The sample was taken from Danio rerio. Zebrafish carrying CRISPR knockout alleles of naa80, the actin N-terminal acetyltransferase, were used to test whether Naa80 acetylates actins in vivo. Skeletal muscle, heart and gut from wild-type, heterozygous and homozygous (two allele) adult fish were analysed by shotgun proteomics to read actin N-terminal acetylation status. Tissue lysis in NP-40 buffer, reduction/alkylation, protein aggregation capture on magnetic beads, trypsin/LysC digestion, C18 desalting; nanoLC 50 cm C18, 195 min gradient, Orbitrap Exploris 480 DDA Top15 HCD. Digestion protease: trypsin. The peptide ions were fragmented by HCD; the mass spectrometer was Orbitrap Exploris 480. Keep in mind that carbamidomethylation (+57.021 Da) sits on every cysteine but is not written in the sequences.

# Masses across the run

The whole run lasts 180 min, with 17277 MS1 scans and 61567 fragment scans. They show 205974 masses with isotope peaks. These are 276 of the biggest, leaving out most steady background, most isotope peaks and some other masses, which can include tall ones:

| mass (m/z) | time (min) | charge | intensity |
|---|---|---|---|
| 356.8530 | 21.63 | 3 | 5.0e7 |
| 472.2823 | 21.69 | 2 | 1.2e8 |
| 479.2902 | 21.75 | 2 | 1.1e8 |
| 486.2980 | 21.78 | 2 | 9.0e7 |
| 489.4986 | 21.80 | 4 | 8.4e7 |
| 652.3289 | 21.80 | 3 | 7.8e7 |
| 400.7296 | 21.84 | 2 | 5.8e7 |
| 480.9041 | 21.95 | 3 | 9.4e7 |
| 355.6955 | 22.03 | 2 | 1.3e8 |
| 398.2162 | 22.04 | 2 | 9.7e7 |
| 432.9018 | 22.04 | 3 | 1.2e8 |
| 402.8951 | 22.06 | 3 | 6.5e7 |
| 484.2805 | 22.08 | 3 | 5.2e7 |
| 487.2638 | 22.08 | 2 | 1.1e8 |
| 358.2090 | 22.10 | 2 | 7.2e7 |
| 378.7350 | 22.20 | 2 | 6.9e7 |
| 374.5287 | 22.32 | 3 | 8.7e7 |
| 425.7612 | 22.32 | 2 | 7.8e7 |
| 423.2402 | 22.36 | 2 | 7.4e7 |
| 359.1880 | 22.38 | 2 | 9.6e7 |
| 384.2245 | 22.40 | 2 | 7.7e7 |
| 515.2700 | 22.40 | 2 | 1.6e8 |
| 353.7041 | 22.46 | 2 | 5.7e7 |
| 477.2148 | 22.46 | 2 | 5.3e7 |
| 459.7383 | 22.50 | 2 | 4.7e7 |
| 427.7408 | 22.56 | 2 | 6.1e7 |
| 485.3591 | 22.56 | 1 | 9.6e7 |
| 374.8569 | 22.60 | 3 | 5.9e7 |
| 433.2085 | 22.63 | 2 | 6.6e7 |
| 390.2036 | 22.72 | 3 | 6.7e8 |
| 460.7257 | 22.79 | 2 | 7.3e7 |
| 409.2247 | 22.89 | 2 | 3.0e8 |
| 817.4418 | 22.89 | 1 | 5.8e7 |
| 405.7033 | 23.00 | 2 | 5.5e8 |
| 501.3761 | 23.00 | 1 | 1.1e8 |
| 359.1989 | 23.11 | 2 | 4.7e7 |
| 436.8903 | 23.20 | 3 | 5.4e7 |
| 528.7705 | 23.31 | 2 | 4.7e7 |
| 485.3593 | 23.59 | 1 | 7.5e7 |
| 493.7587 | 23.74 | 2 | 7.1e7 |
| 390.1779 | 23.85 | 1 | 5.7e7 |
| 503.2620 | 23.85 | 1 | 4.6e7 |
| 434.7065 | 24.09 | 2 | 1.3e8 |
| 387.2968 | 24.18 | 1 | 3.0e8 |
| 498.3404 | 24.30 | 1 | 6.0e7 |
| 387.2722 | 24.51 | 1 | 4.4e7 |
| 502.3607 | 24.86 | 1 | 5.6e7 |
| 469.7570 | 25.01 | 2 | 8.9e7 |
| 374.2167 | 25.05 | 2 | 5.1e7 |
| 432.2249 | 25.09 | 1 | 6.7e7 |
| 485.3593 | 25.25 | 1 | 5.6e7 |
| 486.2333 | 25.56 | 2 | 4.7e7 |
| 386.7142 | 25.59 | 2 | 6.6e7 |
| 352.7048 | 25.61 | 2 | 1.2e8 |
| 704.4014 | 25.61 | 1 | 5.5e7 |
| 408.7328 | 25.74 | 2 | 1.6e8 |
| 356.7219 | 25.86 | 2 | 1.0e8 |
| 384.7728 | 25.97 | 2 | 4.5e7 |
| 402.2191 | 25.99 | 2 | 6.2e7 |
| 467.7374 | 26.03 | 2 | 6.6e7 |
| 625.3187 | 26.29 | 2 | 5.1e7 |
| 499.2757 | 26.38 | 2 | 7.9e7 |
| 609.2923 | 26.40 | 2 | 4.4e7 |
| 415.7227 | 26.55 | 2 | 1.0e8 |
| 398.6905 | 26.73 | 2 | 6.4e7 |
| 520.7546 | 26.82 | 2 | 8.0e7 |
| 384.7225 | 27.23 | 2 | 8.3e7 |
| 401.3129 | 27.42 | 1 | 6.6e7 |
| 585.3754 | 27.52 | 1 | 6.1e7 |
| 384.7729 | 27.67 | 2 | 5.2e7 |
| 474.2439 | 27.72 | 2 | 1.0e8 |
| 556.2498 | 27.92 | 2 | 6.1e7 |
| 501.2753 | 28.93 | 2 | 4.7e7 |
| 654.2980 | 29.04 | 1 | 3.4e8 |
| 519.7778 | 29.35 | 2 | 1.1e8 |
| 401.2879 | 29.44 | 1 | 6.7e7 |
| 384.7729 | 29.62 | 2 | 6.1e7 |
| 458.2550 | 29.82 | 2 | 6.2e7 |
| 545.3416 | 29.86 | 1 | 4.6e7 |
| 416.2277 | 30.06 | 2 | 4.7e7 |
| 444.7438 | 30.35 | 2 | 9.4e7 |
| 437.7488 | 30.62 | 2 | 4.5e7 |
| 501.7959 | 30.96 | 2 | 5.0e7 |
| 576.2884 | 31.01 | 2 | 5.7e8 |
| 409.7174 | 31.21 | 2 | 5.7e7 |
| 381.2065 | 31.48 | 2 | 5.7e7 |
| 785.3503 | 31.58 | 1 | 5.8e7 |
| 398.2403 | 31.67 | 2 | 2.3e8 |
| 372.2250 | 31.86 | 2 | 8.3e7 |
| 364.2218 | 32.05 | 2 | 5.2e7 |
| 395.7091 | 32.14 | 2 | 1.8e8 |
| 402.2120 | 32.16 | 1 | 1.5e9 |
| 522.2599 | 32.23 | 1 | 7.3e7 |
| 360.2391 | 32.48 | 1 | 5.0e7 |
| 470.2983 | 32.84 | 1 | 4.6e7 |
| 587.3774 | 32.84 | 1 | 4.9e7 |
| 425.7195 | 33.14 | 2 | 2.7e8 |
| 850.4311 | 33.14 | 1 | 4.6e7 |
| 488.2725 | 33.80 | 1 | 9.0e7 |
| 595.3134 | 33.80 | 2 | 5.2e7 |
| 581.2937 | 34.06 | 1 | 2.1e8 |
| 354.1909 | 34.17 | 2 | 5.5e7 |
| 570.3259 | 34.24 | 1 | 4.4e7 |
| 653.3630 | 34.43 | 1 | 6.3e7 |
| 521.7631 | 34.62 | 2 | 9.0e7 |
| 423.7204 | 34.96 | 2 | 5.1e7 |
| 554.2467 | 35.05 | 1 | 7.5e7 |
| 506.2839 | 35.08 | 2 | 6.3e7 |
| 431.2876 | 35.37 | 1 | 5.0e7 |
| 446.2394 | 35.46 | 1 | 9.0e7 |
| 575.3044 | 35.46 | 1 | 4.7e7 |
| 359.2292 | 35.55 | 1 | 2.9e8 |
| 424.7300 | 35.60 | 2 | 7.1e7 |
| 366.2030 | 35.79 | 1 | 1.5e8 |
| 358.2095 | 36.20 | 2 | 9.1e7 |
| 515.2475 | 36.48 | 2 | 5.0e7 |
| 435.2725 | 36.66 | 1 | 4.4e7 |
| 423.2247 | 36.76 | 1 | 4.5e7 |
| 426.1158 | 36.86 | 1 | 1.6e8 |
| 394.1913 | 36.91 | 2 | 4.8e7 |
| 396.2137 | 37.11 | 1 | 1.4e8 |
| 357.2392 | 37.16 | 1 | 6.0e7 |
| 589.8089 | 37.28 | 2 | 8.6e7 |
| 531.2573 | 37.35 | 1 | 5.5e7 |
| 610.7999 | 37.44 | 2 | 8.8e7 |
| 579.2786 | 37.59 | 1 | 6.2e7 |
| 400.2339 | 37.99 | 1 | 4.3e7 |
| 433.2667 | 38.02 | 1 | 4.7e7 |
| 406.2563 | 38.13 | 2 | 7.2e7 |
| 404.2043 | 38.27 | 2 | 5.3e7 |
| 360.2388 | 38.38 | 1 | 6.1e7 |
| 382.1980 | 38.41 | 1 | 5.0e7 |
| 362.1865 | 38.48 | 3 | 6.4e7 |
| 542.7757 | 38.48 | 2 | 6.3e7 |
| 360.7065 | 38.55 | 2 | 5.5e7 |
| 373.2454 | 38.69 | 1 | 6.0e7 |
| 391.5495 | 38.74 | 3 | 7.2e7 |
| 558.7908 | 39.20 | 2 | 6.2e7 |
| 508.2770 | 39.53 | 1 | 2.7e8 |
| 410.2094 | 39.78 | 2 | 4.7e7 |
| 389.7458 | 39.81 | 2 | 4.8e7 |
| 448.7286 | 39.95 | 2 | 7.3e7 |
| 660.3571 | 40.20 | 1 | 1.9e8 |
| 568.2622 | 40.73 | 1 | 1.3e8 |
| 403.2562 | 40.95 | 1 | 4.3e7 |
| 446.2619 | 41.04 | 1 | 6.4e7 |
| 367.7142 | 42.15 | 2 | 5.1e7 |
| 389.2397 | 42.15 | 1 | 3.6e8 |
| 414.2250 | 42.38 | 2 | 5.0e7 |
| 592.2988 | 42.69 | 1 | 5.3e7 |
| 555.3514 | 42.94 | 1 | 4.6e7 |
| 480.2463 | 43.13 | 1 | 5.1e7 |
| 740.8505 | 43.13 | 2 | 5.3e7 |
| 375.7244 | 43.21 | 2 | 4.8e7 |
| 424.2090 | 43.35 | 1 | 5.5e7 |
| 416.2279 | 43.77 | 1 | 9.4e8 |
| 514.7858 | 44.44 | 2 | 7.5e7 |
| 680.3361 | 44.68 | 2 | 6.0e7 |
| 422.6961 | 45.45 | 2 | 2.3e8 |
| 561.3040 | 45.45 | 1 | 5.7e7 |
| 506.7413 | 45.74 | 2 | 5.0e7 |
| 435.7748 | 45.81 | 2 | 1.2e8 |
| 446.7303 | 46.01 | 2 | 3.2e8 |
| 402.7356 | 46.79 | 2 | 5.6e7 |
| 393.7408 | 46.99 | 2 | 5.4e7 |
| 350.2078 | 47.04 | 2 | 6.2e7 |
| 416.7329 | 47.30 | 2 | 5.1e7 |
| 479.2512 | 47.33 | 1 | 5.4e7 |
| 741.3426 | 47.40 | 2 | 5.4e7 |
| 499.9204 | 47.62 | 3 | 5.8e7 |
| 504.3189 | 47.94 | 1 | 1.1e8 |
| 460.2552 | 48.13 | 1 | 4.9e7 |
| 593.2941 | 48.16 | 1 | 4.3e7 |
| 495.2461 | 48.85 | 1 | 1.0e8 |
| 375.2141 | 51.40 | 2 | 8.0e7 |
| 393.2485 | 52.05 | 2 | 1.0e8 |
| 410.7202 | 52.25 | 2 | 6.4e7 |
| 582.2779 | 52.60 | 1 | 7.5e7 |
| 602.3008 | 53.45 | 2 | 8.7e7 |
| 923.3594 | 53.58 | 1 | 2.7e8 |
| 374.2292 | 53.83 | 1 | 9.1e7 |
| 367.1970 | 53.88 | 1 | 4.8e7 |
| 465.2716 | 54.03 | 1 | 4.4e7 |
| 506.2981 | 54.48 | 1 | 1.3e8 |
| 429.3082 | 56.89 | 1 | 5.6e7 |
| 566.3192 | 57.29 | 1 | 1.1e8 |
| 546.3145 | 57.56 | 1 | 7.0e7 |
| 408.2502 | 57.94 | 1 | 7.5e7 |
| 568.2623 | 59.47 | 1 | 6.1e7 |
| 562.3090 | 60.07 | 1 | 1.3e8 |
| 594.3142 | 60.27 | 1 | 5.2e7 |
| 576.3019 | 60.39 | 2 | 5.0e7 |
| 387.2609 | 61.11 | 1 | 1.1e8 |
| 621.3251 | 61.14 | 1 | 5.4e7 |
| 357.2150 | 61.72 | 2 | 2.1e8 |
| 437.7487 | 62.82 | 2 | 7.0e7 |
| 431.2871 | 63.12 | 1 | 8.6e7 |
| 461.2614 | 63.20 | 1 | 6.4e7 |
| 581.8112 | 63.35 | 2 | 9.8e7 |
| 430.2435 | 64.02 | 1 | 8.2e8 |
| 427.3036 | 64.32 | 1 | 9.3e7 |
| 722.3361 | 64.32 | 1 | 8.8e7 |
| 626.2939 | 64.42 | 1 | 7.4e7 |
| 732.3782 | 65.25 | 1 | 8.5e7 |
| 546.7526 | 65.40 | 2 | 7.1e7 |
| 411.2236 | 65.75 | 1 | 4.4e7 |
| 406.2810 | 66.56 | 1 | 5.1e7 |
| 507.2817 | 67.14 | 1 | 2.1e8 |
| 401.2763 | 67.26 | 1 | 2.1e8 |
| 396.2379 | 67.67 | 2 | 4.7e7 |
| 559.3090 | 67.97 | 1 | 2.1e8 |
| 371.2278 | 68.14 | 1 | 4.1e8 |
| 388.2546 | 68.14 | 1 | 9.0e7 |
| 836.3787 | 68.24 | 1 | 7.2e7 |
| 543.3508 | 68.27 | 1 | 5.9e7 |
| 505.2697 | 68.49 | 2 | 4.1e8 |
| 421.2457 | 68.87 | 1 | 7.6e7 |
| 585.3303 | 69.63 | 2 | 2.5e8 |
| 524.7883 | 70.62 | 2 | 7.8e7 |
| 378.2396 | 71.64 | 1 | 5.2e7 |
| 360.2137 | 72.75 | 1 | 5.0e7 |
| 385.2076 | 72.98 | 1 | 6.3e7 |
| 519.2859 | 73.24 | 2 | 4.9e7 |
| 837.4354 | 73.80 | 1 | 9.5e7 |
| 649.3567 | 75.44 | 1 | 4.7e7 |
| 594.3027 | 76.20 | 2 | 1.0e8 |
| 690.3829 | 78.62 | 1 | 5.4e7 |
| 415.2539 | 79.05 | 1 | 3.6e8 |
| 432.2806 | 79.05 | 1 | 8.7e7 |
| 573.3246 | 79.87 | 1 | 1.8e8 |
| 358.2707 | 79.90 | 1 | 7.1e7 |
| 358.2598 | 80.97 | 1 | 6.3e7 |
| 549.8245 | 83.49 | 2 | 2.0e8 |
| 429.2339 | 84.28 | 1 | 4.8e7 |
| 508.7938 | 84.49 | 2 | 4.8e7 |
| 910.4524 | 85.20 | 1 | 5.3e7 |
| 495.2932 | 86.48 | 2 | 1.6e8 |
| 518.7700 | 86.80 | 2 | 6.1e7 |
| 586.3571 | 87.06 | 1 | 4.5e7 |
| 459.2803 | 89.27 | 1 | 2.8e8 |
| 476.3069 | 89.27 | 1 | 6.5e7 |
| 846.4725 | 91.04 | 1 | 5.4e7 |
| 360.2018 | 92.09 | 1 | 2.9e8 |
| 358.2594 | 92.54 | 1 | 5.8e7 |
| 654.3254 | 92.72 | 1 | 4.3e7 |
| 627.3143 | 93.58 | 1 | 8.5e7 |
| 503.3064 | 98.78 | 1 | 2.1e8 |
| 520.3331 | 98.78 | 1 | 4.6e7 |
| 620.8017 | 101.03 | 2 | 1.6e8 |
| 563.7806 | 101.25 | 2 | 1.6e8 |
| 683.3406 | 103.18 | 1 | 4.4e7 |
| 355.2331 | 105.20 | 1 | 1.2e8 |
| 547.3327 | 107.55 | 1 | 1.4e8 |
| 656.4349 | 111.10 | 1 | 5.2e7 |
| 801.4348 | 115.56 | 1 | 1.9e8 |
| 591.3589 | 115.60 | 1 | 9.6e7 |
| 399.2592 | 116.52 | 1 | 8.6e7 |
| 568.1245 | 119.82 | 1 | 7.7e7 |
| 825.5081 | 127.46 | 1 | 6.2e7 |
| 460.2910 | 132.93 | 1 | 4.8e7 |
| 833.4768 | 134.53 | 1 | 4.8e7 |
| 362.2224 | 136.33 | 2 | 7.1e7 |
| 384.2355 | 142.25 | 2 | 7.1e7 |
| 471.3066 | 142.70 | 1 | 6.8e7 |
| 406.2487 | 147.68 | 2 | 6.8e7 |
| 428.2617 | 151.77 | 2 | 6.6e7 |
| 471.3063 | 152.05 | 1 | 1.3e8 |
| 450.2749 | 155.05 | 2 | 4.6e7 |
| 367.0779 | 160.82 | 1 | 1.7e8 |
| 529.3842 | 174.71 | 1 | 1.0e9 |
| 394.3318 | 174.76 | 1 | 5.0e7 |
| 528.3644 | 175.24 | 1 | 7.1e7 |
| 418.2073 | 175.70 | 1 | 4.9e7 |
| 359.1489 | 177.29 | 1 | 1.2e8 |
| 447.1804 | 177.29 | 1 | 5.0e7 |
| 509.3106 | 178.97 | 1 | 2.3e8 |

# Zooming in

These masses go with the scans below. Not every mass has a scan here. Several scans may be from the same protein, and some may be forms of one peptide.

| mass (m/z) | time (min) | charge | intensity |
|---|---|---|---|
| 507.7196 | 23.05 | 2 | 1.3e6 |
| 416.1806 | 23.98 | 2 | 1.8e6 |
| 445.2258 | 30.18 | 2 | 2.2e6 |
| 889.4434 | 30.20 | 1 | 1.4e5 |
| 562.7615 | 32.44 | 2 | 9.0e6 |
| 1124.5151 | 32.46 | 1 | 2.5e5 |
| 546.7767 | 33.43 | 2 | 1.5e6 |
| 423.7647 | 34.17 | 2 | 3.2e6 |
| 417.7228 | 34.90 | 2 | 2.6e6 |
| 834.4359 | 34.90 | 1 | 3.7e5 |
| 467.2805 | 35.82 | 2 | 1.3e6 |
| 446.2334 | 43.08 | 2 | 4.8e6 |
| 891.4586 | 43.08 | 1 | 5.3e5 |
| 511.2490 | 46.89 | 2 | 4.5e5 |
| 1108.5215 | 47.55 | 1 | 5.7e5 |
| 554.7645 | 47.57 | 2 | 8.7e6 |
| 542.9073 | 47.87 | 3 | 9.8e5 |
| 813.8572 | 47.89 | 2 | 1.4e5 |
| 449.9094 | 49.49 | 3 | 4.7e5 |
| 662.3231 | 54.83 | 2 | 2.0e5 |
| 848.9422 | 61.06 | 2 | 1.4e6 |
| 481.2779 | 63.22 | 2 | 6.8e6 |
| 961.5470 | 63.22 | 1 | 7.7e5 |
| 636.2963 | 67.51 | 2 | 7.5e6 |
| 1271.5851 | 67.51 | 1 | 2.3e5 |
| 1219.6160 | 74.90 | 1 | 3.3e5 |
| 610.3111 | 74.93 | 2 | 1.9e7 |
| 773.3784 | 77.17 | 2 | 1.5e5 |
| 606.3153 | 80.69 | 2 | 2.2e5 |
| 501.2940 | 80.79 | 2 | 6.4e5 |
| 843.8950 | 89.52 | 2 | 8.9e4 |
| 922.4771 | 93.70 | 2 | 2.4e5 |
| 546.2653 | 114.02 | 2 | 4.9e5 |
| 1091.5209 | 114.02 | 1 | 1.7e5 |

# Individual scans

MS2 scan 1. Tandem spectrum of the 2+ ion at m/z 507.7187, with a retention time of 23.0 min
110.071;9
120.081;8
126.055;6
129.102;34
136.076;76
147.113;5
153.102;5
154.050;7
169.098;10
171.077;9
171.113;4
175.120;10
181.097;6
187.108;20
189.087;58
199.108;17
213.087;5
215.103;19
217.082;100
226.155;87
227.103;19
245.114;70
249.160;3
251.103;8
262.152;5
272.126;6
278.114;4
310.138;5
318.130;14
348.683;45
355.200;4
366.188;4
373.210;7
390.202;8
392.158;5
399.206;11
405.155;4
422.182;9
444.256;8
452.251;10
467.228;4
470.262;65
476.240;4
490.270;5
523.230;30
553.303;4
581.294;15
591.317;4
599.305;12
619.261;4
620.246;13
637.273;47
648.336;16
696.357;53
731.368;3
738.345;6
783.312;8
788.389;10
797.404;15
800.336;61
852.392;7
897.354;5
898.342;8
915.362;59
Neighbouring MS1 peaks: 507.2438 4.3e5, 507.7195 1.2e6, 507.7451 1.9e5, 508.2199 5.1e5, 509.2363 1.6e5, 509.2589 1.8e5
Annotated peaks:
* 175.120 = y(1)+
* 262.152 = y(2)+
* 422.182 = y(3)+
* 523.230 = y(4)+
* 637.273 = y(5)+
* 800.336 = y(6)+
* 915.362 = y(7)+
* 215.103 = b(2)+
* 405.155 = y(3)-NH3+
* 619.261 = y(5)-H2O+
* 620.246 = y(5)-NH3+
* 310.138 = y(5)-H2O++
* 783.312 = y(6)-NH3+
* 392.158 = y(6)-NH3++
* 897.354 = y(7)-H2O+
* 898.342 = y(7)-NH3+
* 187.108 = a(2)+
* 136.076 = Y immonium
What it could be:
1) VDYNTCSR 99%
From: pancreatic elastase (cela1.6, Q6AZC0)

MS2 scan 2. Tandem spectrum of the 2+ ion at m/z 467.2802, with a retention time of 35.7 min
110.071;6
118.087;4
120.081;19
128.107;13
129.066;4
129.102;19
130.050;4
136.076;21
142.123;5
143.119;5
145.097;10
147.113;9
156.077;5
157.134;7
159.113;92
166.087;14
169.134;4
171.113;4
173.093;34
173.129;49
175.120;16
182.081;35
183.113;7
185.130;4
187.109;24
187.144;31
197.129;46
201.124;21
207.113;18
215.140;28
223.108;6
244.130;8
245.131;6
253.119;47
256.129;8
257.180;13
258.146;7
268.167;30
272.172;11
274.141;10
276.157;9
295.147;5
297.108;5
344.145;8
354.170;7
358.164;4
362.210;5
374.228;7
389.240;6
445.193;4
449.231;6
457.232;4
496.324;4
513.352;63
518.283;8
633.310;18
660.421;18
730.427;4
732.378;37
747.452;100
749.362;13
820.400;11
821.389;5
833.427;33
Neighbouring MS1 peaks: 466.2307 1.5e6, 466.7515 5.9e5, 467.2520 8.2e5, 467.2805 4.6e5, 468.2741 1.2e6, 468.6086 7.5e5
Annotated peaks:
* 175.120 = y(1)+
* 513.352 = y(4)+
* 257.180 = y(4)++
* 660.421 = y(5)+
* 747.452 = y(6)+
* 374.228 = y(6)++
* 187.109 = b(2)+
* 274.141 = b(3)+
* 496.324 = y(4)-NH3+
* 730.427 = y(6)-NH3+
* 256.129 = b(3)-H2O+
* 159.113 = a(2)+
* 120.081 = F immonium
What it could be:
1) SVSFPIKR 95%
From: glutamate dehydrogenase [NAD(P)(+)] (glud1b, Q6P3L9)

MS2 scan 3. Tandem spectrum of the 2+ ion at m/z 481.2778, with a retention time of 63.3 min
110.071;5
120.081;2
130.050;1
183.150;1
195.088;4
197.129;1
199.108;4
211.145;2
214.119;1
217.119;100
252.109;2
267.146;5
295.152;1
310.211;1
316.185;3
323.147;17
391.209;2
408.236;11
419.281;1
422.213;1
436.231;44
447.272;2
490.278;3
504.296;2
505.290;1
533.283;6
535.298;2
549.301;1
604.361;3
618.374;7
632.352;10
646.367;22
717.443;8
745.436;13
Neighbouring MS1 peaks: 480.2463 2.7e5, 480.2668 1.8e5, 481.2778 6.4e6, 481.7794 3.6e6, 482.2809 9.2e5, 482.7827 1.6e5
Annotated peaks:
* 217.119 = y(2)+
* 316.185 = y(3)+
* 195.088 = b(2)+
* 252.109 = b(3)+
* 323.147 = b(4)+
* 436.231 = b(5)+
* 533.283 = b(6)+
* 267.146 = b(6)++
* 646.367 = b(7)+
* 745.436 = b(8)+
* 199.108 = y(2)-H2O+
* 295.152 = a(4)+
* 408.236 = a(5)+
* 505.290 = a(6)+
* 618.374 = a(7)+
* 717.443 = a(8)+
* 183.150 = internal IP-CO
* 197.129 = internal VP
* 211.145 = internal IP
* 310.211 = internal PIV
* 110.071 = H immonium
What it could be:
1) HGGAIPIVPT 99%
From: a variant or close relative of glutamate dehydrogenase [NAD(P)(+)] (glud1b, Q6P3L9)

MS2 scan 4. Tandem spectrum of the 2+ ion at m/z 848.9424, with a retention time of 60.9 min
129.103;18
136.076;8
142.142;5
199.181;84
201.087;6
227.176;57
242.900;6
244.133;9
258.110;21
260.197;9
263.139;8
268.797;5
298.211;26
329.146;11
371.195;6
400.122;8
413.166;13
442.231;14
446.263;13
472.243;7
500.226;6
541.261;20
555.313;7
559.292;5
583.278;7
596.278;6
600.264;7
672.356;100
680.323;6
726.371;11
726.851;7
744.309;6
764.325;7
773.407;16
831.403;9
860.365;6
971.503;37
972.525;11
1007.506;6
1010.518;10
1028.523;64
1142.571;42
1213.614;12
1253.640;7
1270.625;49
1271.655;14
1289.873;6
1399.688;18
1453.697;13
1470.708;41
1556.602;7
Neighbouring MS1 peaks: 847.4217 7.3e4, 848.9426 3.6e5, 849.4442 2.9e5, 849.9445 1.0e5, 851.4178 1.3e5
Annotated peaks:
* 260.197 = y(2)+
* 446.263 = y(4)+
* 672.356 = y(6)+
* 773.407 = y(7)+
* 971.503 = y(9)+
* 1028.523 = y(10)+
* 1142.571 = y(11)+
* 1213.614 = y(12)+
* 1270.625 = y(13)+
* 1399.688 = y(14)+
* 1470.708 = y(15)+
* 227.176 = b(2)+
* 298.211 = b(3)+
* 555.313 = b(6)+
* 726.371 = b(8)+
* 1010.518 = y(10)-H2O+
* 1453.697 = y(15)-NH3+
* 726.851 = y(15)-H2O++
* 1007.506 = b(11)-H2O+
* 199.181 = a(2)+
* 201.087 = internal AE
* 258.110 = internal AEG
* 329.146 = internal AEGA
* 371.195 = internal IAEG
* 413.166 = internal PEAD
* 541.261 = internal PEADK
What it could be:
1) IIAEGANGPTTPEADKI 99%
From: a variant or close relative of glutamate dehydrogenase [NAD(P)(+)] (glud1b, Q6P3L9)

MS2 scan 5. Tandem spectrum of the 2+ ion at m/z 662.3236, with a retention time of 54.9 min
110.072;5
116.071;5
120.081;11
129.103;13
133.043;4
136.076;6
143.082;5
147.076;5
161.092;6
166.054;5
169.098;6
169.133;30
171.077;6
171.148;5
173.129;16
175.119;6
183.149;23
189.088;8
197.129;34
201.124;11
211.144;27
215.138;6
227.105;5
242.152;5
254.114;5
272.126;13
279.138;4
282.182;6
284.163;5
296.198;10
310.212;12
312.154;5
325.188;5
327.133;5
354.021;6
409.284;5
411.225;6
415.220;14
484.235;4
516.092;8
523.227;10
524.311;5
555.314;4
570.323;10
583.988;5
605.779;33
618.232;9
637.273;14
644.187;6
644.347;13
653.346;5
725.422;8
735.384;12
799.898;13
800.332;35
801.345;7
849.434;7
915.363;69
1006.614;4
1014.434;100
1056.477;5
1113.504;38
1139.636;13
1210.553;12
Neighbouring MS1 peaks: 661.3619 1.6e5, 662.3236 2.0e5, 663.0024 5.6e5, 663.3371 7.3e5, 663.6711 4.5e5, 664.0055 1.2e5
Compared with scan 1, the neutral mass is about 309.21 Da heavier. Recurring here: scan 1's y(1)+, y(4)+, y(5)+, y(6)+ and y(7)+. Moved by the same mass: scan 1's b(2)+ to 524.311 (b(5)+ here).
Annotated peaks:
* 175.119 = y(1)+
* 523.227 = y(4)+
* 637.273 = y(5)+
* 800.332 = y(6)+
* 915.363 = y(7)+
* 1014.434 = y(8)+
* 1113.504 = y(9)+
* 1210.553 = y(10)+
* 605.779 = y(10)++
* 211.144 = b(2)+
* 310.212 = b(3)+
* 409.284 = b(4)+
* 524.311 = b(5)+
* 183.149 = a(2)+
* 169.133 = internal PV-CO
* 197.129 = internal PV
* 296.198 = internal PVV
* 411.225 = internal PVVD
* 133.043 = C(cam) immonium
* 136.076 = Y immonium
What it could be:
1) LPVVDYNTCSR 99%
From: pancreatic elastase (cela1.6, Q6AZC0)

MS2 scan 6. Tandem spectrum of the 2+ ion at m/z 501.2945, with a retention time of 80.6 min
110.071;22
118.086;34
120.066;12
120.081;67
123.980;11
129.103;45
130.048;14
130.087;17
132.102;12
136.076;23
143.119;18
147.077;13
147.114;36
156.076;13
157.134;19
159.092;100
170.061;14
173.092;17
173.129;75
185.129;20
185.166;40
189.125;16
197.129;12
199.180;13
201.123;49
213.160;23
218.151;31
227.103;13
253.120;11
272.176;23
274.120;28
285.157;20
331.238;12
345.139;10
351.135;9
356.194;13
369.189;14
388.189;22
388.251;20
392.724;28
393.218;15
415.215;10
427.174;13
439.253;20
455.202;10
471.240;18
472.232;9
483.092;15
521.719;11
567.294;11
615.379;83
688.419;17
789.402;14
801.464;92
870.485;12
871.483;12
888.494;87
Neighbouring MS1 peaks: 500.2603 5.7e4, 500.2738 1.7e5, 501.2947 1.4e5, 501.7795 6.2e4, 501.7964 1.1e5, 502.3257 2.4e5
Annotated peaks:
* 147.114 = y(1)+
* 218.151 = y(2)+
* 331.238 = y(3)+
* 388.251 = y(4)+
* 615.379 = y(6)+
* 801.464 = y(7)+
* 888.494 = y(8)+
* 201.123 = b(2)+
* 129.103 = y(1)-H2O+
* 130.087 = y(1)-NH3+
* 392.724 = y(7)-NH3++
* 870.485 = y(8)-H2O+
* 871.483 = y(8)-NH3+
* 369.189 = b(3)-H2O+
* 173.129 = a(2)+
* 157.134 = internal IA-CO
* 185.129 = internal IA
* 274.120 = internal SW
* 285.157 = internal ING
* 356.194 = internal NGIA
* 471.240 = internal WING
* 159.092 = W immonium
What it could be:
1) ISWINGIAK 99%
From: pancreatic elastase (cela1.6, Q6AZC0)

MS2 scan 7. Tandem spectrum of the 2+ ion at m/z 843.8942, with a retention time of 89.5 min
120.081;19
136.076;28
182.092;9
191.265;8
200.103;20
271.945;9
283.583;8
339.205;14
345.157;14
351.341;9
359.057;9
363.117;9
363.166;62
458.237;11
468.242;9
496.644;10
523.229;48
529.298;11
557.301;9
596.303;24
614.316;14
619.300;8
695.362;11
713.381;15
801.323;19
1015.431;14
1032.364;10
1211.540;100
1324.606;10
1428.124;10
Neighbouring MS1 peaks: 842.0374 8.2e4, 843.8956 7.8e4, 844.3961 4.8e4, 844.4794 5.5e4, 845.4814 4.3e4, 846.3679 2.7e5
Annotated peaks:
* 523.229 = y(4)+
* 801.323 = y(6)+
* 1015.431 = y(8)+
* 1211.540 = y(10)+
* 1324.606 = y(11)+
* 200.103 = b(2)+
* 363.166 = b(3)+
* 182.092 = b(2)-H2O+
* 345.157 = b(3)-H2O+
* 458.237 = b(4)-H2O+
* 136.076 = Y immonium
What it could be:
1) QAYLPVVDYN[Deamidated]TCSR 90%
From: pancreatic elastase (cela1.6, Q6AZC0)

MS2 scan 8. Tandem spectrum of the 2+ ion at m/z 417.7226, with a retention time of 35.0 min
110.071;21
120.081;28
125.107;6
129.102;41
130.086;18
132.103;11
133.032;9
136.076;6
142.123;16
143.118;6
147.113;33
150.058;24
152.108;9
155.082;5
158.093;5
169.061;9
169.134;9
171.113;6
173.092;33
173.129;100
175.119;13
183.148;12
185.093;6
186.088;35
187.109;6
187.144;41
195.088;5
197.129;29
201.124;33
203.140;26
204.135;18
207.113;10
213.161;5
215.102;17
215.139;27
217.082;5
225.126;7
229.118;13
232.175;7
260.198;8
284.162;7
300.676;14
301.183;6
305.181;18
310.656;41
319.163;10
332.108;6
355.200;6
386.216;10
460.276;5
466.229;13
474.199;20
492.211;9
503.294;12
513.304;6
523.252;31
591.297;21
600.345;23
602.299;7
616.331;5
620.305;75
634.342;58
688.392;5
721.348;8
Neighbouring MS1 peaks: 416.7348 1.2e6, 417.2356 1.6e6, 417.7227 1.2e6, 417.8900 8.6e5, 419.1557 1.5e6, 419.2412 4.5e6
Annotated peaks:
* 147.113 = y(1)+
* 319.163 = y(3)+
* 466.229 = y(4)+
* 523.252 = y(5)+
* 620.305 = y(6)+
* 310.656 = y(6)++
* 721.348 = y(7)+
* 215.139 = b(2)+
* 129.102 = y(1)-H2O+
* 130.086 = y(1)-NH3+
* 602.299 = y(6)-H2O+
* 197.129 = b(2)-H2O+
* 187.144 = a(2)+
* 474.199 = internal PGFGD
* 120.081 = F immonium
What it could be:
1) LTPGFGDK 99%
From: a variant or close relative of glutamate dehydrogenase [NAD(P)(+)] (glud1b, Q6P3L9)

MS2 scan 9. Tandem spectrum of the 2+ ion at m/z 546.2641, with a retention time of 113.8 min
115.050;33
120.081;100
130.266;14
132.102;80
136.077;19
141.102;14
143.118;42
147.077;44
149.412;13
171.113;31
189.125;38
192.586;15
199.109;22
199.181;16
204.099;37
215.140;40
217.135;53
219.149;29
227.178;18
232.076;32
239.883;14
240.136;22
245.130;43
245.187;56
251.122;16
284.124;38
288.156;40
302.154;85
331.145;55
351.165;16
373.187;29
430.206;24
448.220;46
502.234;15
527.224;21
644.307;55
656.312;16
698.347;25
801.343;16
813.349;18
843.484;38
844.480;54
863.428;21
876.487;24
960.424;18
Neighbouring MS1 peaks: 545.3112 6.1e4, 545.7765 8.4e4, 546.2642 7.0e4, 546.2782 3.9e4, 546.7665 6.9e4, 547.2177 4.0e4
Annotated peaks:
* 147.077 = y(2)+
* 204.099 = y(3)+
* 351.165 = y(4)+
* 448.220 = y(5)+
* 232.076 = b(2)+
* 331.145 = b(3)+
* 644.307 = b(6)+
* 527.224 = b(5)-H2O+
* 120.081 = F immonium
What it could be:
1) CAVVDVPFGGA 99%
From: glutamate dehydrogenase [NAD(P)(+)] (glud1b, Q6P3L9)

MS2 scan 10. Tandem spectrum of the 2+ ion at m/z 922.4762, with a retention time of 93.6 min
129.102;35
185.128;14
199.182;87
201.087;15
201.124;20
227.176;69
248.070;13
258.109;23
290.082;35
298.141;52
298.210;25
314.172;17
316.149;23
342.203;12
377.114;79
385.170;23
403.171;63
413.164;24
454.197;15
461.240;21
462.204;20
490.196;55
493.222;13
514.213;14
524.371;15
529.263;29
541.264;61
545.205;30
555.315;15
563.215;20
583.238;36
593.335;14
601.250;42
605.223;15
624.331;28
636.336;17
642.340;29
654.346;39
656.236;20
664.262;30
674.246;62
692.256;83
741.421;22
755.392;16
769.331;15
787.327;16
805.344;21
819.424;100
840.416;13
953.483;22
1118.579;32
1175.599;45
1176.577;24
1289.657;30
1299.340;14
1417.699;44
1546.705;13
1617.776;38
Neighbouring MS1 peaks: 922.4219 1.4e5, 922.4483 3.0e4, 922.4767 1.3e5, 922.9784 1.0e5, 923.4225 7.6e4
Against scan 4, the neutral mass is about 147.07 Da heavier. Shared peaks include that scan's b(2)+, b(3)+ and b(6)+. Shifted by that mass: scan 4's y(4)+ to 593.335 (y(5)+ here), y(6)+ to 819.424 (y(7)+ here), y(9)+ to 1118.579 (y(10)+ here), y(10)+ to 1175.599 (y(11)+ here), y(11)+ to 1289.657 (y(12)+ here).
Annotated peaks:
* 593.335 = y(5)+
* 819.424 = y(7)+
* 1118.579 = y(10)+
* 1175.599 = y(11)+
* 1289.657 = y(12)+
* 1417.699 = y(14)+
* 1617.776 = y(16)+
* 227.176 = b(2)+
* 298.210 = b(3)+
* 555.315 = b(6)+
* 199.182 = a(2)+
* 258.109 = internal AEG
* 298.141 = internal PEA
* 314.172 = internal IAE
* 541.264 = internal PEADK
* 654.346 = internal PEADKI
What it could be:
1) IIAEGANGPTTPEADKIF 90%
From: a variant or close relative of glutamate dehydrogenase [NAD(P)(+)] (glud1b, Q6P3L9)

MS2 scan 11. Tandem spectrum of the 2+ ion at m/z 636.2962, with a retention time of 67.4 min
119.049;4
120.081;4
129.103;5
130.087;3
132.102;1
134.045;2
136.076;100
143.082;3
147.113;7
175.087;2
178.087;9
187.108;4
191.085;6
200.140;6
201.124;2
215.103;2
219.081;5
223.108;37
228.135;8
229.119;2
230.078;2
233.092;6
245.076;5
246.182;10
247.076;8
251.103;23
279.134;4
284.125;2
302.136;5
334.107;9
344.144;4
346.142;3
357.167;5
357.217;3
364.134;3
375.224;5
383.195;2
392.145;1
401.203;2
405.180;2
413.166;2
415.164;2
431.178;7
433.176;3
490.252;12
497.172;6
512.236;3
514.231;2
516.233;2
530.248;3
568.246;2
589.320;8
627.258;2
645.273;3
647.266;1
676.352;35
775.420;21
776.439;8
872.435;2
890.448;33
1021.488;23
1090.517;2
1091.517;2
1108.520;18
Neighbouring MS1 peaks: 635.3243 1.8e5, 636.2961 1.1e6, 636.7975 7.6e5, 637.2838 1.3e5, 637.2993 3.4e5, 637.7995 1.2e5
Annotated peaks:
* 147.113 = y(1)+
* 246.182 = y(2)+
* 375.224 = y(3)+
* 490.252 = y(4)+
* 589.320 = y(5)+
* 676.352 = y(6)+
* 775.420 = y(7)+
* 890.448 = y(8)+
* 1021.488 = y(9)+
* 1108.520 = y(10)+
* 251.103 = b(2)+
* 497.172 = b(4)+
* 129.103 = y(1)-H2O+
* 130.087 = y(1)-NH3+
* 357.217 = y(3)-H2O+
* 872.435 = y(8)-H2O+
* 1090.517 = y(10)-H2O+
* 233.092 = b(2)-H2O+
* 364.134 = b(3)-H2O+
* 223.108 = a(2)+
* 187.108 = internal VS
* 191.085 = internal SM-CO
* 201.124 = internal EV-CO
* 215.103 = internal DV
* 219.081 = internal SM
* 229.119 = internal EV
* 245.076 = internal DE
* 247.076 = internal MD
* 284.125 = internal DVS-H2O
* 302.136 = internal DVS
* 334.107 = internal SMD
* 344.144 = internal VDE
* 346.142 = internal MDV
* 401.203 = internal DVSV
* 431.178 = internal SVDE
* 433.176 = internal SMDV
* 136.076 = Y immonium
* 1091.517 = y(10)-H2O+ M+1
What it could be:
1) YSMDVSVDEVK 99%
From: glutamate dehydrogenase [NAD(P)(+)] (glud1b, Q6P3L9)

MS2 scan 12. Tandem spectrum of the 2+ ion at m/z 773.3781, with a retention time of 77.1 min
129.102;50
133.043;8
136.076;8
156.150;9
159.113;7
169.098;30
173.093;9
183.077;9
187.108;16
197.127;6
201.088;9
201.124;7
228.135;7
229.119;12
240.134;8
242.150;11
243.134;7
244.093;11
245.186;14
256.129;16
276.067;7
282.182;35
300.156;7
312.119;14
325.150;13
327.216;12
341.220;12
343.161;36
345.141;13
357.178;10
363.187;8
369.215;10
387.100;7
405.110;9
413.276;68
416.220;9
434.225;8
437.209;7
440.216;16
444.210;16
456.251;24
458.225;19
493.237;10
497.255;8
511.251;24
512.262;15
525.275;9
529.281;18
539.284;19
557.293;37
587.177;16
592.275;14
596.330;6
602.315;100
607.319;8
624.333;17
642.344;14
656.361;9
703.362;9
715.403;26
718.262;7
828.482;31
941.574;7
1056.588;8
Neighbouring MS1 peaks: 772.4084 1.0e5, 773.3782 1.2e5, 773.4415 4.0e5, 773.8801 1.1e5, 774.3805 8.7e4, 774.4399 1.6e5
Annotated peaks:
* 363.187 = y(3)+
* 434.225 = y(4)+
* 602.315 = y(6)+
* 715.403 = y(7)+
* 828.482 = y(8)+
* 941.574 = y(9)+
* 1056.588 = y(10)+
* 201.088 = b(2)+
* 718.262 = b(6)+
* 129.102 = y(1)-H2O+
* 416.220 = y(4)-H2O+
* 183.077 = b(2)-H2O+
* 312.119 = b(3)-H2O+
* 587.177 = b(5)-H2O+
* 173.093 = a(2)+
* 240.134 = internal PAA
* 282.182 = internal IPA
* 387.100 = internal ECD-H2O
* 405.110 = internal ECD
* 133.043 = C(cam) immonium
What it could be:
1) EAECDILIPAASEK 99%
From: a variant or close relative of glutamate dehydrogenase [NAD(P)(+)] (glud1b, Q6P3L9)

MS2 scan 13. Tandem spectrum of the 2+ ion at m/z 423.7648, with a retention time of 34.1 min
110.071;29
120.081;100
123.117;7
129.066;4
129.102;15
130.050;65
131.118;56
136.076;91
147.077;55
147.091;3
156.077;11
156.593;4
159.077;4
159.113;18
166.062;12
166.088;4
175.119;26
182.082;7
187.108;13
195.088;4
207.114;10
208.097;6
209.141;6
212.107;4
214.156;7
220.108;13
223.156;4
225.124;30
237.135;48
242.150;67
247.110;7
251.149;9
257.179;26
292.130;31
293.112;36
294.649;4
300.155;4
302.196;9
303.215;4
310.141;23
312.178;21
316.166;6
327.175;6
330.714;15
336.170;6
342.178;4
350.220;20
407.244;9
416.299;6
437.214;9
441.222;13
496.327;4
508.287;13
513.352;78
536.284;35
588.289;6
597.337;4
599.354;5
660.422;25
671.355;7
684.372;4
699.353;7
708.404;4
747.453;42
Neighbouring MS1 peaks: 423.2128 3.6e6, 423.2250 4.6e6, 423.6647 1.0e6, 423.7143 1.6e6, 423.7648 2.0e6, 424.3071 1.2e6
Relative to scan 2, the neutral mass is about 87.03 Da lighter. Recurring here: scan 2's y(1)+, y(4)+, y(4)++, y(5)+ and y(6)+. Shifted by that mass, divided by the ion's charge: scan 2's b(3)+ to 187.108 (b(2)+ here), y(6)++ to 330.714 (y(5)++ here).
Annotated peaks:
* 175.119 = y(1)+
* 303.215 = y(2)+
* 416.299 = y(3)+
* 513.352 = y(4)+
* 257.179 = y(4)++
* 660.422 = y(5)+
* 330.714 = y(5)++
* 747.453 = y(6)+
* 187.108 = b(2)+
* 496.327 = y(4)-NH3+
* 316.166 = b(3)-H2O+
* 159.113 = a(2)+
* 120.081 = F immonium
What it could be:
1) VSFPIKR 99%
From: glutamate dehydrogenase [NAD(P)(+)] (glud1b, Q6P3L9)

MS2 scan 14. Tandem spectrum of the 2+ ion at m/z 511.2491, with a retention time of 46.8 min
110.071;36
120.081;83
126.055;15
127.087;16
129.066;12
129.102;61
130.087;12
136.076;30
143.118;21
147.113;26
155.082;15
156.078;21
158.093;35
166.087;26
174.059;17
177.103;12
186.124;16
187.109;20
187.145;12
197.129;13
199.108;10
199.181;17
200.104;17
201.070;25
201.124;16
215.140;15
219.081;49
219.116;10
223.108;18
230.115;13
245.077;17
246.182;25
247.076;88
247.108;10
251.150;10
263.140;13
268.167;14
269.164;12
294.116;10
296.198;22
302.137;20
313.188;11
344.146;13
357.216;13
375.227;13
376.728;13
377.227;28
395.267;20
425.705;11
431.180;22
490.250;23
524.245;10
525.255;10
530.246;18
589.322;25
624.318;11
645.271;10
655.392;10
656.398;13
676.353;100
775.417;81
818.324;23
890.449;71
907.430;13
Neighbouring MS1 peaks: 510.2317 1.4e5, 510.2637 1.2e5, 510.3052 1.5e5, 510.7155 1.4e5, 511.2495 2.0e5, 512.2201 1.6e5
Relative to scan 11, the neutral mass is about 250.09 Da lighter. Recurring here: that scan's y(1)+, y(2)+, y(3)+, y(4)+, y(5)+, y(6)+, y(7)+ and y(8)+. Shifted by that mass: scan 11's b(4)+ to 247.076 (b(2)+ here).
Annotated peaks:
* 147.113 = y(1)+
* 246.182 = y(2)+
* 375.227 = y(3)+
* 490.250 = y(4)+
* 589.322 = y(5)+
* 676.353 = y(6)+
* 775.417 = y(7)+
* 890.449 = y(8)+
* 247.076 = b(2)+
* 129.102 = y(1)-H2O+
* 130.087 = y(1)-NH3+
* 357.216 = y(3)-H2O+
* 219.081 = a(2)+
* 302.137 = internal DVS
* 344.146 = internal VDE
* 431.180 = internal SVDE
What it could be:
1) MDVSVDEVK 99%
From: glutamate dehydrogenase [NAD(P)(+)] (glud1b, Q6P3L9)

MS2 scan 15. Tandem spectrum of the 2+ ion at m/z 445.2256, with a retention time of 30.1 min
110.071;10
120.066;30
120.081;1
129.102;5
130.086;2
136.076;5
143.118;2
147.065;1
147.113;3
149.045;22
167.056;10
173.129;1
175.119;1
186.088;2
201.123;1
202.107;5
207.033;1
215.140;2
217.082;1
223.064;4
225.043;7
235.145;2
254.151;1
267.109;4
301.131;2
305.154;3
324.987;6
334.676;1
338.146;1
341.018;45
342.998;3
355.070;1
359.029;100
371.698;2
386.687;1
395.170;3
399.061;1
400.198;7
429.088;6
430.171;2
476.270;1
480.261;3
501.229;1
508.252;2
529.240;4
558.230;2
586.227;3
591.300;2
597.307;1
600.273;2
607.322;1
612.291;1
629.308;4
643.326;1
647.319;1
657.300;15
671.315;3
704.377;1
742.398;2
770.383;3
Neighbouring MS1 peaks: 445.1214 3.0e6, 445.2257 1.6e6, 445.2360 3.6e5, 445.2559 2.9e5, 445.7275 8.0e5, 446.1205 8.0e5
Annotated peaks:
* 120.066 = y(1)+
* 400.198 = b(3)+
* 529.240 = b(4)+
* 600.273 = b(5)+
* 657.300 = b(6)+
* 770.383 = b(7)+
* 215.140 = y(2)-H2O+
* 305.154 = y(6)-H2O++
* 386.687 = y(7)-H2O++
* 235.145 = a(2)+
* 629.308 = a(6)+
* 338.146 = internal HEA
* 395.170 = internal HEAG
* 430.171 = internal YHE
* 110.071 = H immonium
* 136.076 = Y immonium
What it could be:
1) VYHEAGLT 95%
From: a variant or close relative of glutamate dehydrogenase [NAD(P)(+)] (glud1b, Q6P3L9)

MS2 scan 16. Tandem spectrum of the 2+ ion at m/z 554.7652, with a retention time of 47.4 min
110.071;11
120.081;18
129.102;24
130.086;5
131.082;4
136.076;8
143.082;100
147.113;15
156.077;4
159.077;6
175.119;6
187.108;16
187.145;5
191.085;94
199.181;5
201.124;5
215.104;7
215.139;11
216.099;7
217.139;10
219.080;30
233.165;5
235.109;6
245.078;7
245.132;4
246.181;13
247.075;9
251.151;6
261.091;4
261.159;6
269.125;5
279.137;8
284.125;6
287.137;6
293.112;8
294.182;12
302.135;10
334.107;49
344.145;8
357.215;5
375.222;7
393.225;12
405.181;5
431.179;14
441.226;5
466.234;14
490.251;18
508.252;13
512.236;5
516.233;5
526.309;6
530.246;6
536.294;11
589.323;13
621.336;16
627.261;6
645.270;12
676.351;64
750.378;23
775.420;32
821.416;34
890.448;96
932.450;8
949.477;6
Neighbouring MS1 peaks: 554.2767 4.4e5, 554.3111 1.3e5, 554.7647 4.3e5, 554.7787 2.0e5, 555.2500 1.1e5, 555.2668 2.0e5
Compared with scan 14, this peptide measures about 87.03 Da heavier. The peaks in common include scan 14's y(1)+, y(2)+, y(3)+, y(4)+, y(5)+, y(6)+, y(7)+ and y(8)+. Shifted by that mass: scan 14's b(2)+ to 334.107 (b(3)+ here).
Annotated peaks:
* 147.113 = y(1)+
* 246.181 = y(2)+
* 375.222 = y(3)+
* 490.251 = y(4)+
* 589.323 = y(5)+
* 676.351 = y(6)+
* 775.420 = y(7)+
* 890.448 = y(8)+
* 219.080 = b(2)+
* 334.107 = b(3)+
* 129.102 = y(1)-H2O+
* 130.086 = y(1)-NH3+
* 357.215 = y(3)-H2O+
* 191.085 = a(2)+
* 187.108 = internal VS
* 215.104 = internal DV
* 245.078 = internal DE
* 247.075 = internal MD
* 284.125 = internal DVS-H2O
* 302.135 = internal DVS
* 344.145 = internal VDE
* 431.179 = internal SVDE
What it could be:
1) SMDVSVDEVK 99%
From: glutamate dehydrogenase [NAD(P)(+)] (glud1b, Q6P3L9)

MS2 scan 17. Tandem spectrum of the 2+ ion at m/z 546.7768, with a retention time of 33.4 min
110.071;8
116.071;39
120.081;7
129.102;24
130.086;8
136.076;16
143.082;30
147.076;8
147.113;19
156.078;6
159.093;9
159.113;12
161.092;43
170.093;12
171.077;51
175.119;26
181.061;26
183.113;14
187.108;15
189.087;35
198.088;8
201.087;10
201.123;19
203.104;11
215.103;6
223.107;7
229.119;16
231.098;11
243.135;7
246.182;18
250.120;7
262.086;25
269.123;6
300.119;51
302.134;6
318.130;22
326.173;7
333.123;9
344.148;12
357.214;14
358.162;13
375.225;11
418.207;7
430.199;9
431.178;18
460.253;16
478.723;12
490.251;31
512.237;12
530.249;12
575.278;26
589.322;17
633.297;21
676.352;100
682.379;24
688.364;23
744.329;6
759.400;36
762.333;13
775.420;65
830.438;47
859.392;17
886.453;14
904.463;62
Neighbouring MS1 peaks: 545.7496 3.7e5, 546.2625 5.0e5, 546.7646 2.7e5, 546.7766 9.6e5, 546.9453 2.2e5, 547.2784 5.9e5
Annotated peaks:
* 147.113 = y(1)+
* 246.182 = y(2)+
* 375.225 = y(3)+
* 490.251 = y(4)+
* 589.322 = y(5)+
* 676.352 = y(6)+
* 775.420 = y(7)+
* 904.463 = y(8)+
* 189.087 = b(2)+
* 318.130 = b(3)+
* 129.102 = y(1)-H2O+
* 130.086 = y(1)-NH3+
* 357.214 = y(3)-H2O+
* 886.453 = y(8)-H2O+
* 171.077 = b(2)-H2O+
* 300.119 = b(3)-H2O+
* 161.092 = a(2)+
* 159.113 = internal VS-CO
* 187.108 = internal VS
* 201.123 = internal EV-CO
* 203.104 = internal TE-CO
* 215.103 = internal VD
* 229.119 = internal EV
* 231.098 = internal TE
* 302.134 = internal SVD
* 344.148 = internal VDE
* 431.178 = internal SVDE
What it could be:
1) STEVSVDEVK 99%
From: a variant or close relative of glutamate dehydrogenase [NAD(P)(+)] (glud1b, Q6P3L9)

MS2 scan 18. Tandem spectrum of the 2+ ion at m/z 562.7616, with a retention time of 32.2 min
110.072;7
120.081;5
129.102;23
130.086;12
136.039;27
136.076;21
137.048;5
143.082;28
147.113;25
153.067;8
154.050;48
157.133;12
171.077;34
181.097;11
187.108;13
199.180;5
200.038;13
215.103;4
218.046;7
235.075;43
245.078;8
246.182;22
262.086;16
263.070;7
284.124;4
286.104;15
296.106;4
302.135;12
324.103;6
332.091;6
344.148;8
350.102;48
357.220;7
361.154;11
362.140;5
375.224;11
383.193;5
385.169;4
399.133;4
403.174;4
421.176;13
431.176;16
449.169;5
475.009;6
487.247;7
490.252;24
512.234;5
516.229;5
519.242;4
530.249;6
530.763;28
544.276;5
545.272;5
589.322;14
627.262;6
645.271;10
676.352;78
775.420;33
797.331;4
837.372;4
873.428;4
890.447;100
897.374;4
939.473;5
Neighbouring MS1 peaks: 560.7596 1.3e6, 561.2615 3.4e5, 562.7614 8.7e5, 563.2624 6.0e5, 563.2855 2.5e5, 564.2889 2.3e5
Against scan 16, the neutral mass is about 15.99 Da heavier. Recurring here: that scan's y(1)+, y(2)+, y(3)+, y(4)+, y(5)+, y(6)+, y(7)+ and y(8)+. Moved by the same mass: that scan's b(2)+ to 235.075, b(3)+ to 350.102.
Annotated peaks:
* 147.113 = y(1)+
* 246.182 = y(2)+
* 375.224 = y(3)+
* 490.252 = y(4)+
* 589.322 = y(5)+
* 676.352 = y(6)+
* 775.420 = y(7)+
* 890.447 = y(8)+
* 519.242 = y(9)++
* 235.075 = b(2)+
* 350.102 = b(3)+
* 449.169 = b(4)+
* 129.102 = y(1)-H2O+
* 130.086 = y(1)-NH3+
* 873.428 = y(8)-NH3+
* 487.247 = y(9)-CH4SO++
* 171.077 = b(2)-CH4SO+
* 286.104 = b(3)-CH4SO+
* 332.091 = b(3)-H2O+
* 421.176 = a(4)+
* 530.763 = parent-CH4SO++
* 187.108 = internal VS
* 215.103 = internal DV
* 245.078 = internal DE
* 263.070 = internal M[Oxidation]D
* 284.124 = internal DVS-H2O
* 302.135 = internal DVS
* 344.148 = internal VDE
* 362.140 = internal M[Oxidation]DV
* 431.176 = internal SVDE
What it could be:
1) SM[Oxidation]DVSVDEVK 99%
From: glutamate dehydrogenase [NAD(P)(+)] (glud1b, Q6P3L9)

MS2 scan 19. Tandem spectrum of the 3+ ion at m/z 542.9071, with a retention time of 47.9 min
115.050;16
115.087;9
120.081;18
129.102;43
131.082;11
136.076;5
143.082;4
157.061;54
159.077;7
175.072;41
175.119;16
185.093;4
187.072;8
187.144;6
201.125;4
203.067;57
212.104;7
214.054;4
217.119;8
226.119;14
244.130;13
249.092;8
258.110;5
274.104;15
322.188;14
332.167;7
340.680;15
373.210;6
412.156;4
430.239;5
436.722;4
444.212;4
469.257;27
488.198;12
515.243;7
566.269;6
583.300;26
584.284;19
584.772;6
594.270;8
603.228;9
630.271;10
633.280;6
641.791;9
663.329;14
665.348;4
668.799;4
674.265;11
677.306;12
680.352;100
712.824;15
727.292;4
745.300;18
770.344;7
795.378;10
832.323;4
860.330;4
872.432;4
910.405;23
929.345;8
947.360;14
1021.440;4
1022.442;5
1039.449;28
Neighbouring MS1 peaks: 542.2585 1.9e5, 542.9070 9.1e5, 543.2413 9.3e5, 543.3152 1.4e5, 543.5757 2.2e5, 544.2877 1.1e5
Annotated peaks:
* 175.119 = y(1)+
* 322.188 = y(2)+
* 469.257 = y(3)+
* 583.300 = y(4)+
* 680.352 = y(5)+
* 340.680 = y(5)++
* 795.378 = y(6)+
* 910.405 = y(7)+
* 1039.449 = y(8)+
* 641.791 = y(10)++
* 677.306 = y(11)++
* 712.824 = y(12)++
* 770.344 = y(13)++
* 203.067 = b(2)+
* 274.104 = b(3)+
* 947.360 = b(9)+
* 566.269 = y(4)-NH3+
* 663.329 = y(5)-NH3+
* 332.167 = y(5)-NH3++
* 1021.440 = y(8)-H2O+
* 633.280 = y(10)-NH3++
* 668.799 = y(11)-NH3++
* 929.345 = b(9)-H2O+
* 175.072 = a(2)+
* 115.087 = internal AA-CO
* 143.082 = internal AA
* 159.077 = internal DA-CO
* 187.072 = internal DA
* 212.104 = internal PN
* 244.130 = internal DK
* 258.110 = internal DAA
* 444.212 = internal ADKE
* 488.198 = internal DKED
* 120.081 = F immonium
* 1022.442 = y(8)-H2O+ M+1
What it could be:
1) SDAADKEDDPNFFR 99%
From: glutamate dehydrogenase [NAD(P)(+)] (glud1b, Q6P3L9)

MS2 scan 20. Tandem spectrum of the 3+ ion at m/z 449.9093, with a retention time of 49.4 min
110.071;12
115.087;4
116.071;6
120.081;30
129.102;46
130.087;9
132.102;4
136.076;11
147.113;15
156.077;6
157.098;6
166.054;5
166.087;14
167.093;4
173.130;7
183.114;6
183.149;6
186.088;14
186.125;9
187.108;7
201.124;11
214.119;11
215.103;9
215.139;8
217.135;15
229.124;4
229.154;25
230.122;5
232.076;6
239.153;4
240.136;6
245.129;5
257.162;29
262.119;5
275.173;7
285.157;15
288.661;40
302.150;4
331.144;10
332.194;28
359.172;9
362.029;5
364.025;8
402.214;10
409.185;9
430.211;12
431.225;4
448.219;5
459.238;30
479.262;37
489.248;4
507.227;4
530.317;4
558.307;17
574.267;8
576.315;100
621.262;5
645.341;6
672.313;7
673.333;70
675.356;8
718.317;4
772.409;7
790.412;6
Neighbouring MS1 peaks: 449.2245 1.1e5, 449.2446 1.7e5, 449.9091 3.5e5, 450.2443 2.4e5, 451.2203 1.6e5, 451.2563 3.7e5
Annotated peaks:
* 147.113 = y(1)+
* 275.173 = y(3)+
* 332.194 = y(4)+
* 479.262 = y(5)+
* 240.136 = y(5)++
* 576.315 = y(6)+
* 288.661 = y(6)++
* 790.412 = y(8)+
* 459.238 = b(4)+
* 230.122 = b(4)++
* 558.307 = b(5)+
* 673.333 = b(6)+
* 772.409 = b(7)+
* 129.102 = y(1)-H2O+
* 130.087 = y(1)-NH3+
* 201.124 = y(2)-NH3+
* 257.162 = y(3)-H2O+
* 530.317 = a(5)+
* 645.341 = a(6)+
* 186.088 = internal GGA
* 187.108 = internal VD-CO
* 215.103 = internal VD
* 217.135 = internal PF-CO
* 232.076 = internal CA
* 245.129 = internal PF
* 262.119 = internal FGG
* 302.150 = internal PFG
* 331.144 = internal CAV
* 359.172 = internal PFGG
* 430.211 = internal CAVV
* 120.081 = F immonium
What it could be:
1) KCAVVDVPFGGAK 99%
From: glutamate dehydrogenase [NAD(P)(+)] (glud1b, Q6P3L9)

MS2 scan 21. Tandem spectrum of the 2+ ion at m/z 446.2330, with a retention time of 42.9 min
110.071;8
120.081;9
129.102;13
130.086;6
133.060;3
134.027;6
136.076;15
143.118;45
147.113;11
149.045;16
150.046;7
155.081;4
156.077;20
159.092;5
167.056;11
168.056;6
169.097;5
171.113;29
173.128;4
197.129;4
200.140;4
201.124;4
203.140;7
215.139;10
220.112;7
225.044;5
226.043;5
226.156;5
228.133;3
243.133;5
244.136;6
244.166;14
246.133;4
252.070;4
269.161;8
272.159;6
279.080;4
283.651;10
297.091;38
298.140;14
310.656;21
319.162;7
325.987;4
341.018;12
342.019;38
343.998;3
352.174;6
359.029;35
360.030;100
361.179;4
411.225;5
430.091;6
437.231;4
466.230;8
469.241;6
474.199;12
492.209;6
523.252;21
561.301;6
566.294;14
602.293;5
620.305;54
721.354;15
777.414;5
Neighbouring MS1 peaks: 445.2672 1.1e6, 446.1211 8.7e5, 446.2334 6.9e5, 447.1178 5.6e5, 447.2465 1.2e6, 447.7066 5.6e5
Relative to scan 8, the neutral mass is about 57.02 Da heavier. Shared peaks include scan 8's y(1)+, y(3)+, y(4)+, y(5)+, y(6)+, y(6)++ and y(7)+. Shifted by that mass: scan 8's b(2)+ to 272.159 (b(3)+ here).
Annotated peaks:
* 147.113 = y(1)+
* 319.162 = y(3)+
* 466.230 = y(4)+
* 523.252 = y(5)+
* 620.305 = y(6)+
* 310.656 = y(6)++
* 721.354 = y(7)+
* 361.179 = y(7)++
* 171.113 = b(2)+
* 272.159 = b(3)+
* 129.102 = y(1)-H2O+
* 130.086 = y(1)-NH3+
* 602.293 = y(6)-H2O+
* 352.174 = y(7)-H2O++
* 143.118 = a(2)+
* 244.166 = a(3)+
* 437.231 = parent-H2O++
* 474.199 = internal PGFGD
* 120.081 = F immonium
What it could be:
1) GLTPGFGDK 99%
From: a variant or close relative of glutamate dehydrogenase [NAD(P)(+)] (glud1b, Q6P3L9)

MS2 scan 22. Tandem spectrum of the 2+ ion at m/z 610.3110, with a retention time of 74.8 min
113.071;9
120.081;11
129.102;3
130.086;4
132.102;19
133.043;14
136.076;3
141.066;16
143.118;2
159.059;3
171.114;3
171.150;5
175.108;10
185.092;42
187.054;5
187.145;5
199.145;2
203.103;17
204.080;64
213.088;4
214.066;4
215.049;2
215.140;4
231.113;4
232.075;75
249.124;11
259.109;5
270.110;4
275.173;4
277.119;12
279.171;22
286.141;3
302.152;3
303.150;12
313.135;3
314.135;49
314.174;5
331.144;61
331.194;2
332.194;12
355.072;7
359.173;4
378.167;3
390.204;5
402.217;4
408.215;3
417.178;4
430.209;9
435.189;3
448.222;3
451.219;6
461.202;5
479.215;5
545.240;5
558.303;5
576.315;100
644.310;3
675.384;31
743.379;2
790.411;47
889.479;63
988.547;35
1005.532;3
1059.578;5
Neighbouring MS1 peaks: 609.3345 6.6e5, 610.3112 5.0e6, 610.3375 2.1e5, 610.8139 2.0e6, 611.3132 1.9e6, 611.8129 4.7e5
Relative to scan 9, the neutral mass is about 128.09 Da heavier. Shared peaks include scan 9's b(2)+, b(3)+ and b(6)+. Moved by the same mass: scan 9's y(2)+ to 275.173 (y(3)+ here), y(3)+ to 332.194 (y(4)+ here), y(5)+ to 576.315 (y(6)+ here).
Annotated peaks:
* 275.173 = y(3)+
* 332.194 = y(4)+
* 576.315 = y(6)+
* 675.384 = y(7)+
* 790.411 = y(8)+
* 889.479 = y(9)+
* 988.547 = y(10)+
* 1059.578 = y(11)+
* 232.075 = b(2)+
* 331.144 = b(3)+
* 430.209 = b(4)+
* 545.240 = b(5)+
* 644.310 = b(6)+
* 129.102 = y(1)-H2O+
* 130.086 = y(1)-NH3+
* 214.066 = b(2)-H2O+
* 313.135 = b(3)-H2O+
* 133.043 = a(1)+
* 204.080 = a(2)+
* 303.150 = a(3)+
* 402.217 = a(4)+
* 143.118 = internal AV-CO
* 171.114 = internal AV
* 171.150 = internal VV-CO
* 199.145 = internal VV
* 302.152 = internal PFG
* 314.174 = internal VVD
* 359.173 = internal PFGG
* 120.081 = F immonium
What it could be:
1) CAVVDVPFGGAK 99%
From: glutamate dehydrogenase [NAD(P)(+)] (glud1b, Q6P3L9)

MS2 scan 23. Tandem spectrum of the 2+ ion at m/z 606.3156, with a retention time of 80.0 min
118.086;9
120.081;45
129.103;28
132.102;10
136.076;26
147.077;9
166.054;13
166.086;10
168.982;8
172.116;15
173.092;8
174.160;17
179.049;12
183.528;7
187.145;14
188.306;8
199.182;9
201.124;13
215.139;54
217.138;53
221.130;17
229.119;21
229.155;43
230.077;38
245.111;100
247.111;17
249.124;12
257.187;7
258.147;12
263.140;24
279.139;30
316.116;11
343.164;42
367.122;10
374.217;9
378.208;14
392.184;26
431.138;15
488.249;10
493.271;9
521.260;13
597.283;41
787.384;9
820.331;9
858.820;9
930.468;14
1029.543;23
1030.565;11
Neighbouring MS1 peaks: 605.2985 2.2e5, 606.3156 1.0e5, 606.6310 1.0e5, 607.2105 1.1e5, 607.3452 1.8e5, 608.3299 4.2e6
Annotated peaks: no ion series assigned
What it could be: not identified

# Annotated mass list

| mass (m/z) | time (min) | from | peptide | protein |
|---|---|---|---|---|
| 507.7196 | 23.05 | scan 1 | VDYNTCSR | cela1.6 |
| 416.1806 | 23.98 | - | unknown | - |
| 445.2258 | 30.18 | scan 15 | VYHEAGLT | a variant or close relative of glud1b |
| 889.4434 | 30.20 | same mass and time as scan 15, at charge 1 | VYHEAGLT | a variant or close relative of glud1b |
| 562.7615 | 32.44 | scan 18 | SM[Oxidation]DVSVDEVK | glud1b |
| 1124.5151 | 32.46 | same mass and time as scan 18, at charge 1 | SM[Oxidation]DVSVDEVK | glud1b |
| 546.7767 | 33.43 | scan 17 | STEVSVDEVK | a variant or close relative of glud1b |
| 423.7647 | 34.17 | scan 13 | VSFPIKR | glud1b |
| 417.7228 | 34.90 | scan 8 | LTPGFGDK | a variant or close relative of glud1b |
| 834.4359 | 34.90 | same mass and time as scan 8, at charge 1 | LTPGFGDK | a variant or close relative of glud1b |
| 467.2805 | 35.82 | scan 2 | SVSFPIKR | glud1b |
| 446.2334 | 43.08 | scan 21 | GLTPGFGDK | a variant or close relative of glud1b |
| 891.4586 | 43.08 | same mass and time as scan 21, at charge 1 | GLTPGFGDK | a variant or close relative of glud1b |
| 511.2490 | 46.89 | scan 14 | MDVSVDEVK | glud1b |
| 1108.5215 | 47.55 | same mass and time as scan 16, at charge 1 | SMDVSVDEVK | glud1b |
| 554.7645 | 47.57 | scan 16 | SMDVSVDEVK | glud1b |
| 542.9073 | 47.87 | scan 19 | SDAADKEDDPNFFR | glud1b |
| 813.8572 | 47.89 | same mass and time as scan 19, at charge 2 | SDAADKEDDPNFFR | glud1b |
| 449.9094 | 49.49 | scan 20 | KCAVVDVPFGGAK | glud1b |
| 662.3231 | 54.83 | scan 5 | LPVVDYNTCSR | cela1.6 |
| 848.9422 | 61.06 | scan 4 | IIAEGANGPTTPEADKI | a variant or close relative of glud1b |
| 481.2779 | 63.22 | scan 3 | HGGAIPIVPT | a variant or close relative of glud1b |
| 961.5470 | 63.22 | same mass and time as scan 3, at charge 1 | HGGAIPIVPT | a variant or close relative of glud1b |
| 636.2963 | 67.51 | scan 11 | YSMDVSVDEVK | glud1b |
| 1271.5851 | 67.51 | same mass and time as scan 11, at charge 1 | YSMDVSVDEVK | glud1b |
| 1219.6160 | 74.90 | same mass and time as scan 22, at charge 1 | CAVVDVPFGGAK | glud1b |
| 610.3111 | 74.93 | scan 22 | CAVVDVPFGGAK | glud1b |
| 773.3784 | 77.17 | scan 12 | EAECDILIPAASEK | a variant or close relative of glud1b |
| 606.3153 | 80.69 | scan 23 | unknown | - |
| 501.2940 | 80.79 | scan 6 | ISWINGIAK | cela1.6 |
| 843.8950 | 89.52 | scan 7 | QAYLPVVDYN[Deamidated]TCSR | cela1.6 |
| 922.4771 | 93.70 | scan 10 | IIAEGANGPTTPEADKIF | a variant or close relative of glud1b |
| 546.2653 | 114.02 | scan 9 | CAVVDVPFGGA | glud1b |
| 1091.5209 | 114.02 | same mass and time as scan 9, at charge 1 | CAVVDVPFGGA | glud1b |

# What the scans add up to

- Scans 1, 5, 6 and 7: 4 peptides of pancreatic elastase (cela1.6, Q6AZC0). These scans cover residues 176-189 and 258-266 of its 266 residues.
- Scans 2, 3, 4, 8, 9, 10, 11, 12, 13, 14, 15, 16, 17, 18, 19, 20, 21 and 22: 17 peptides of glutamate dehydrogenase [NAD(P)(+)] (glud1b, Q6P3L9) or of its close relatives.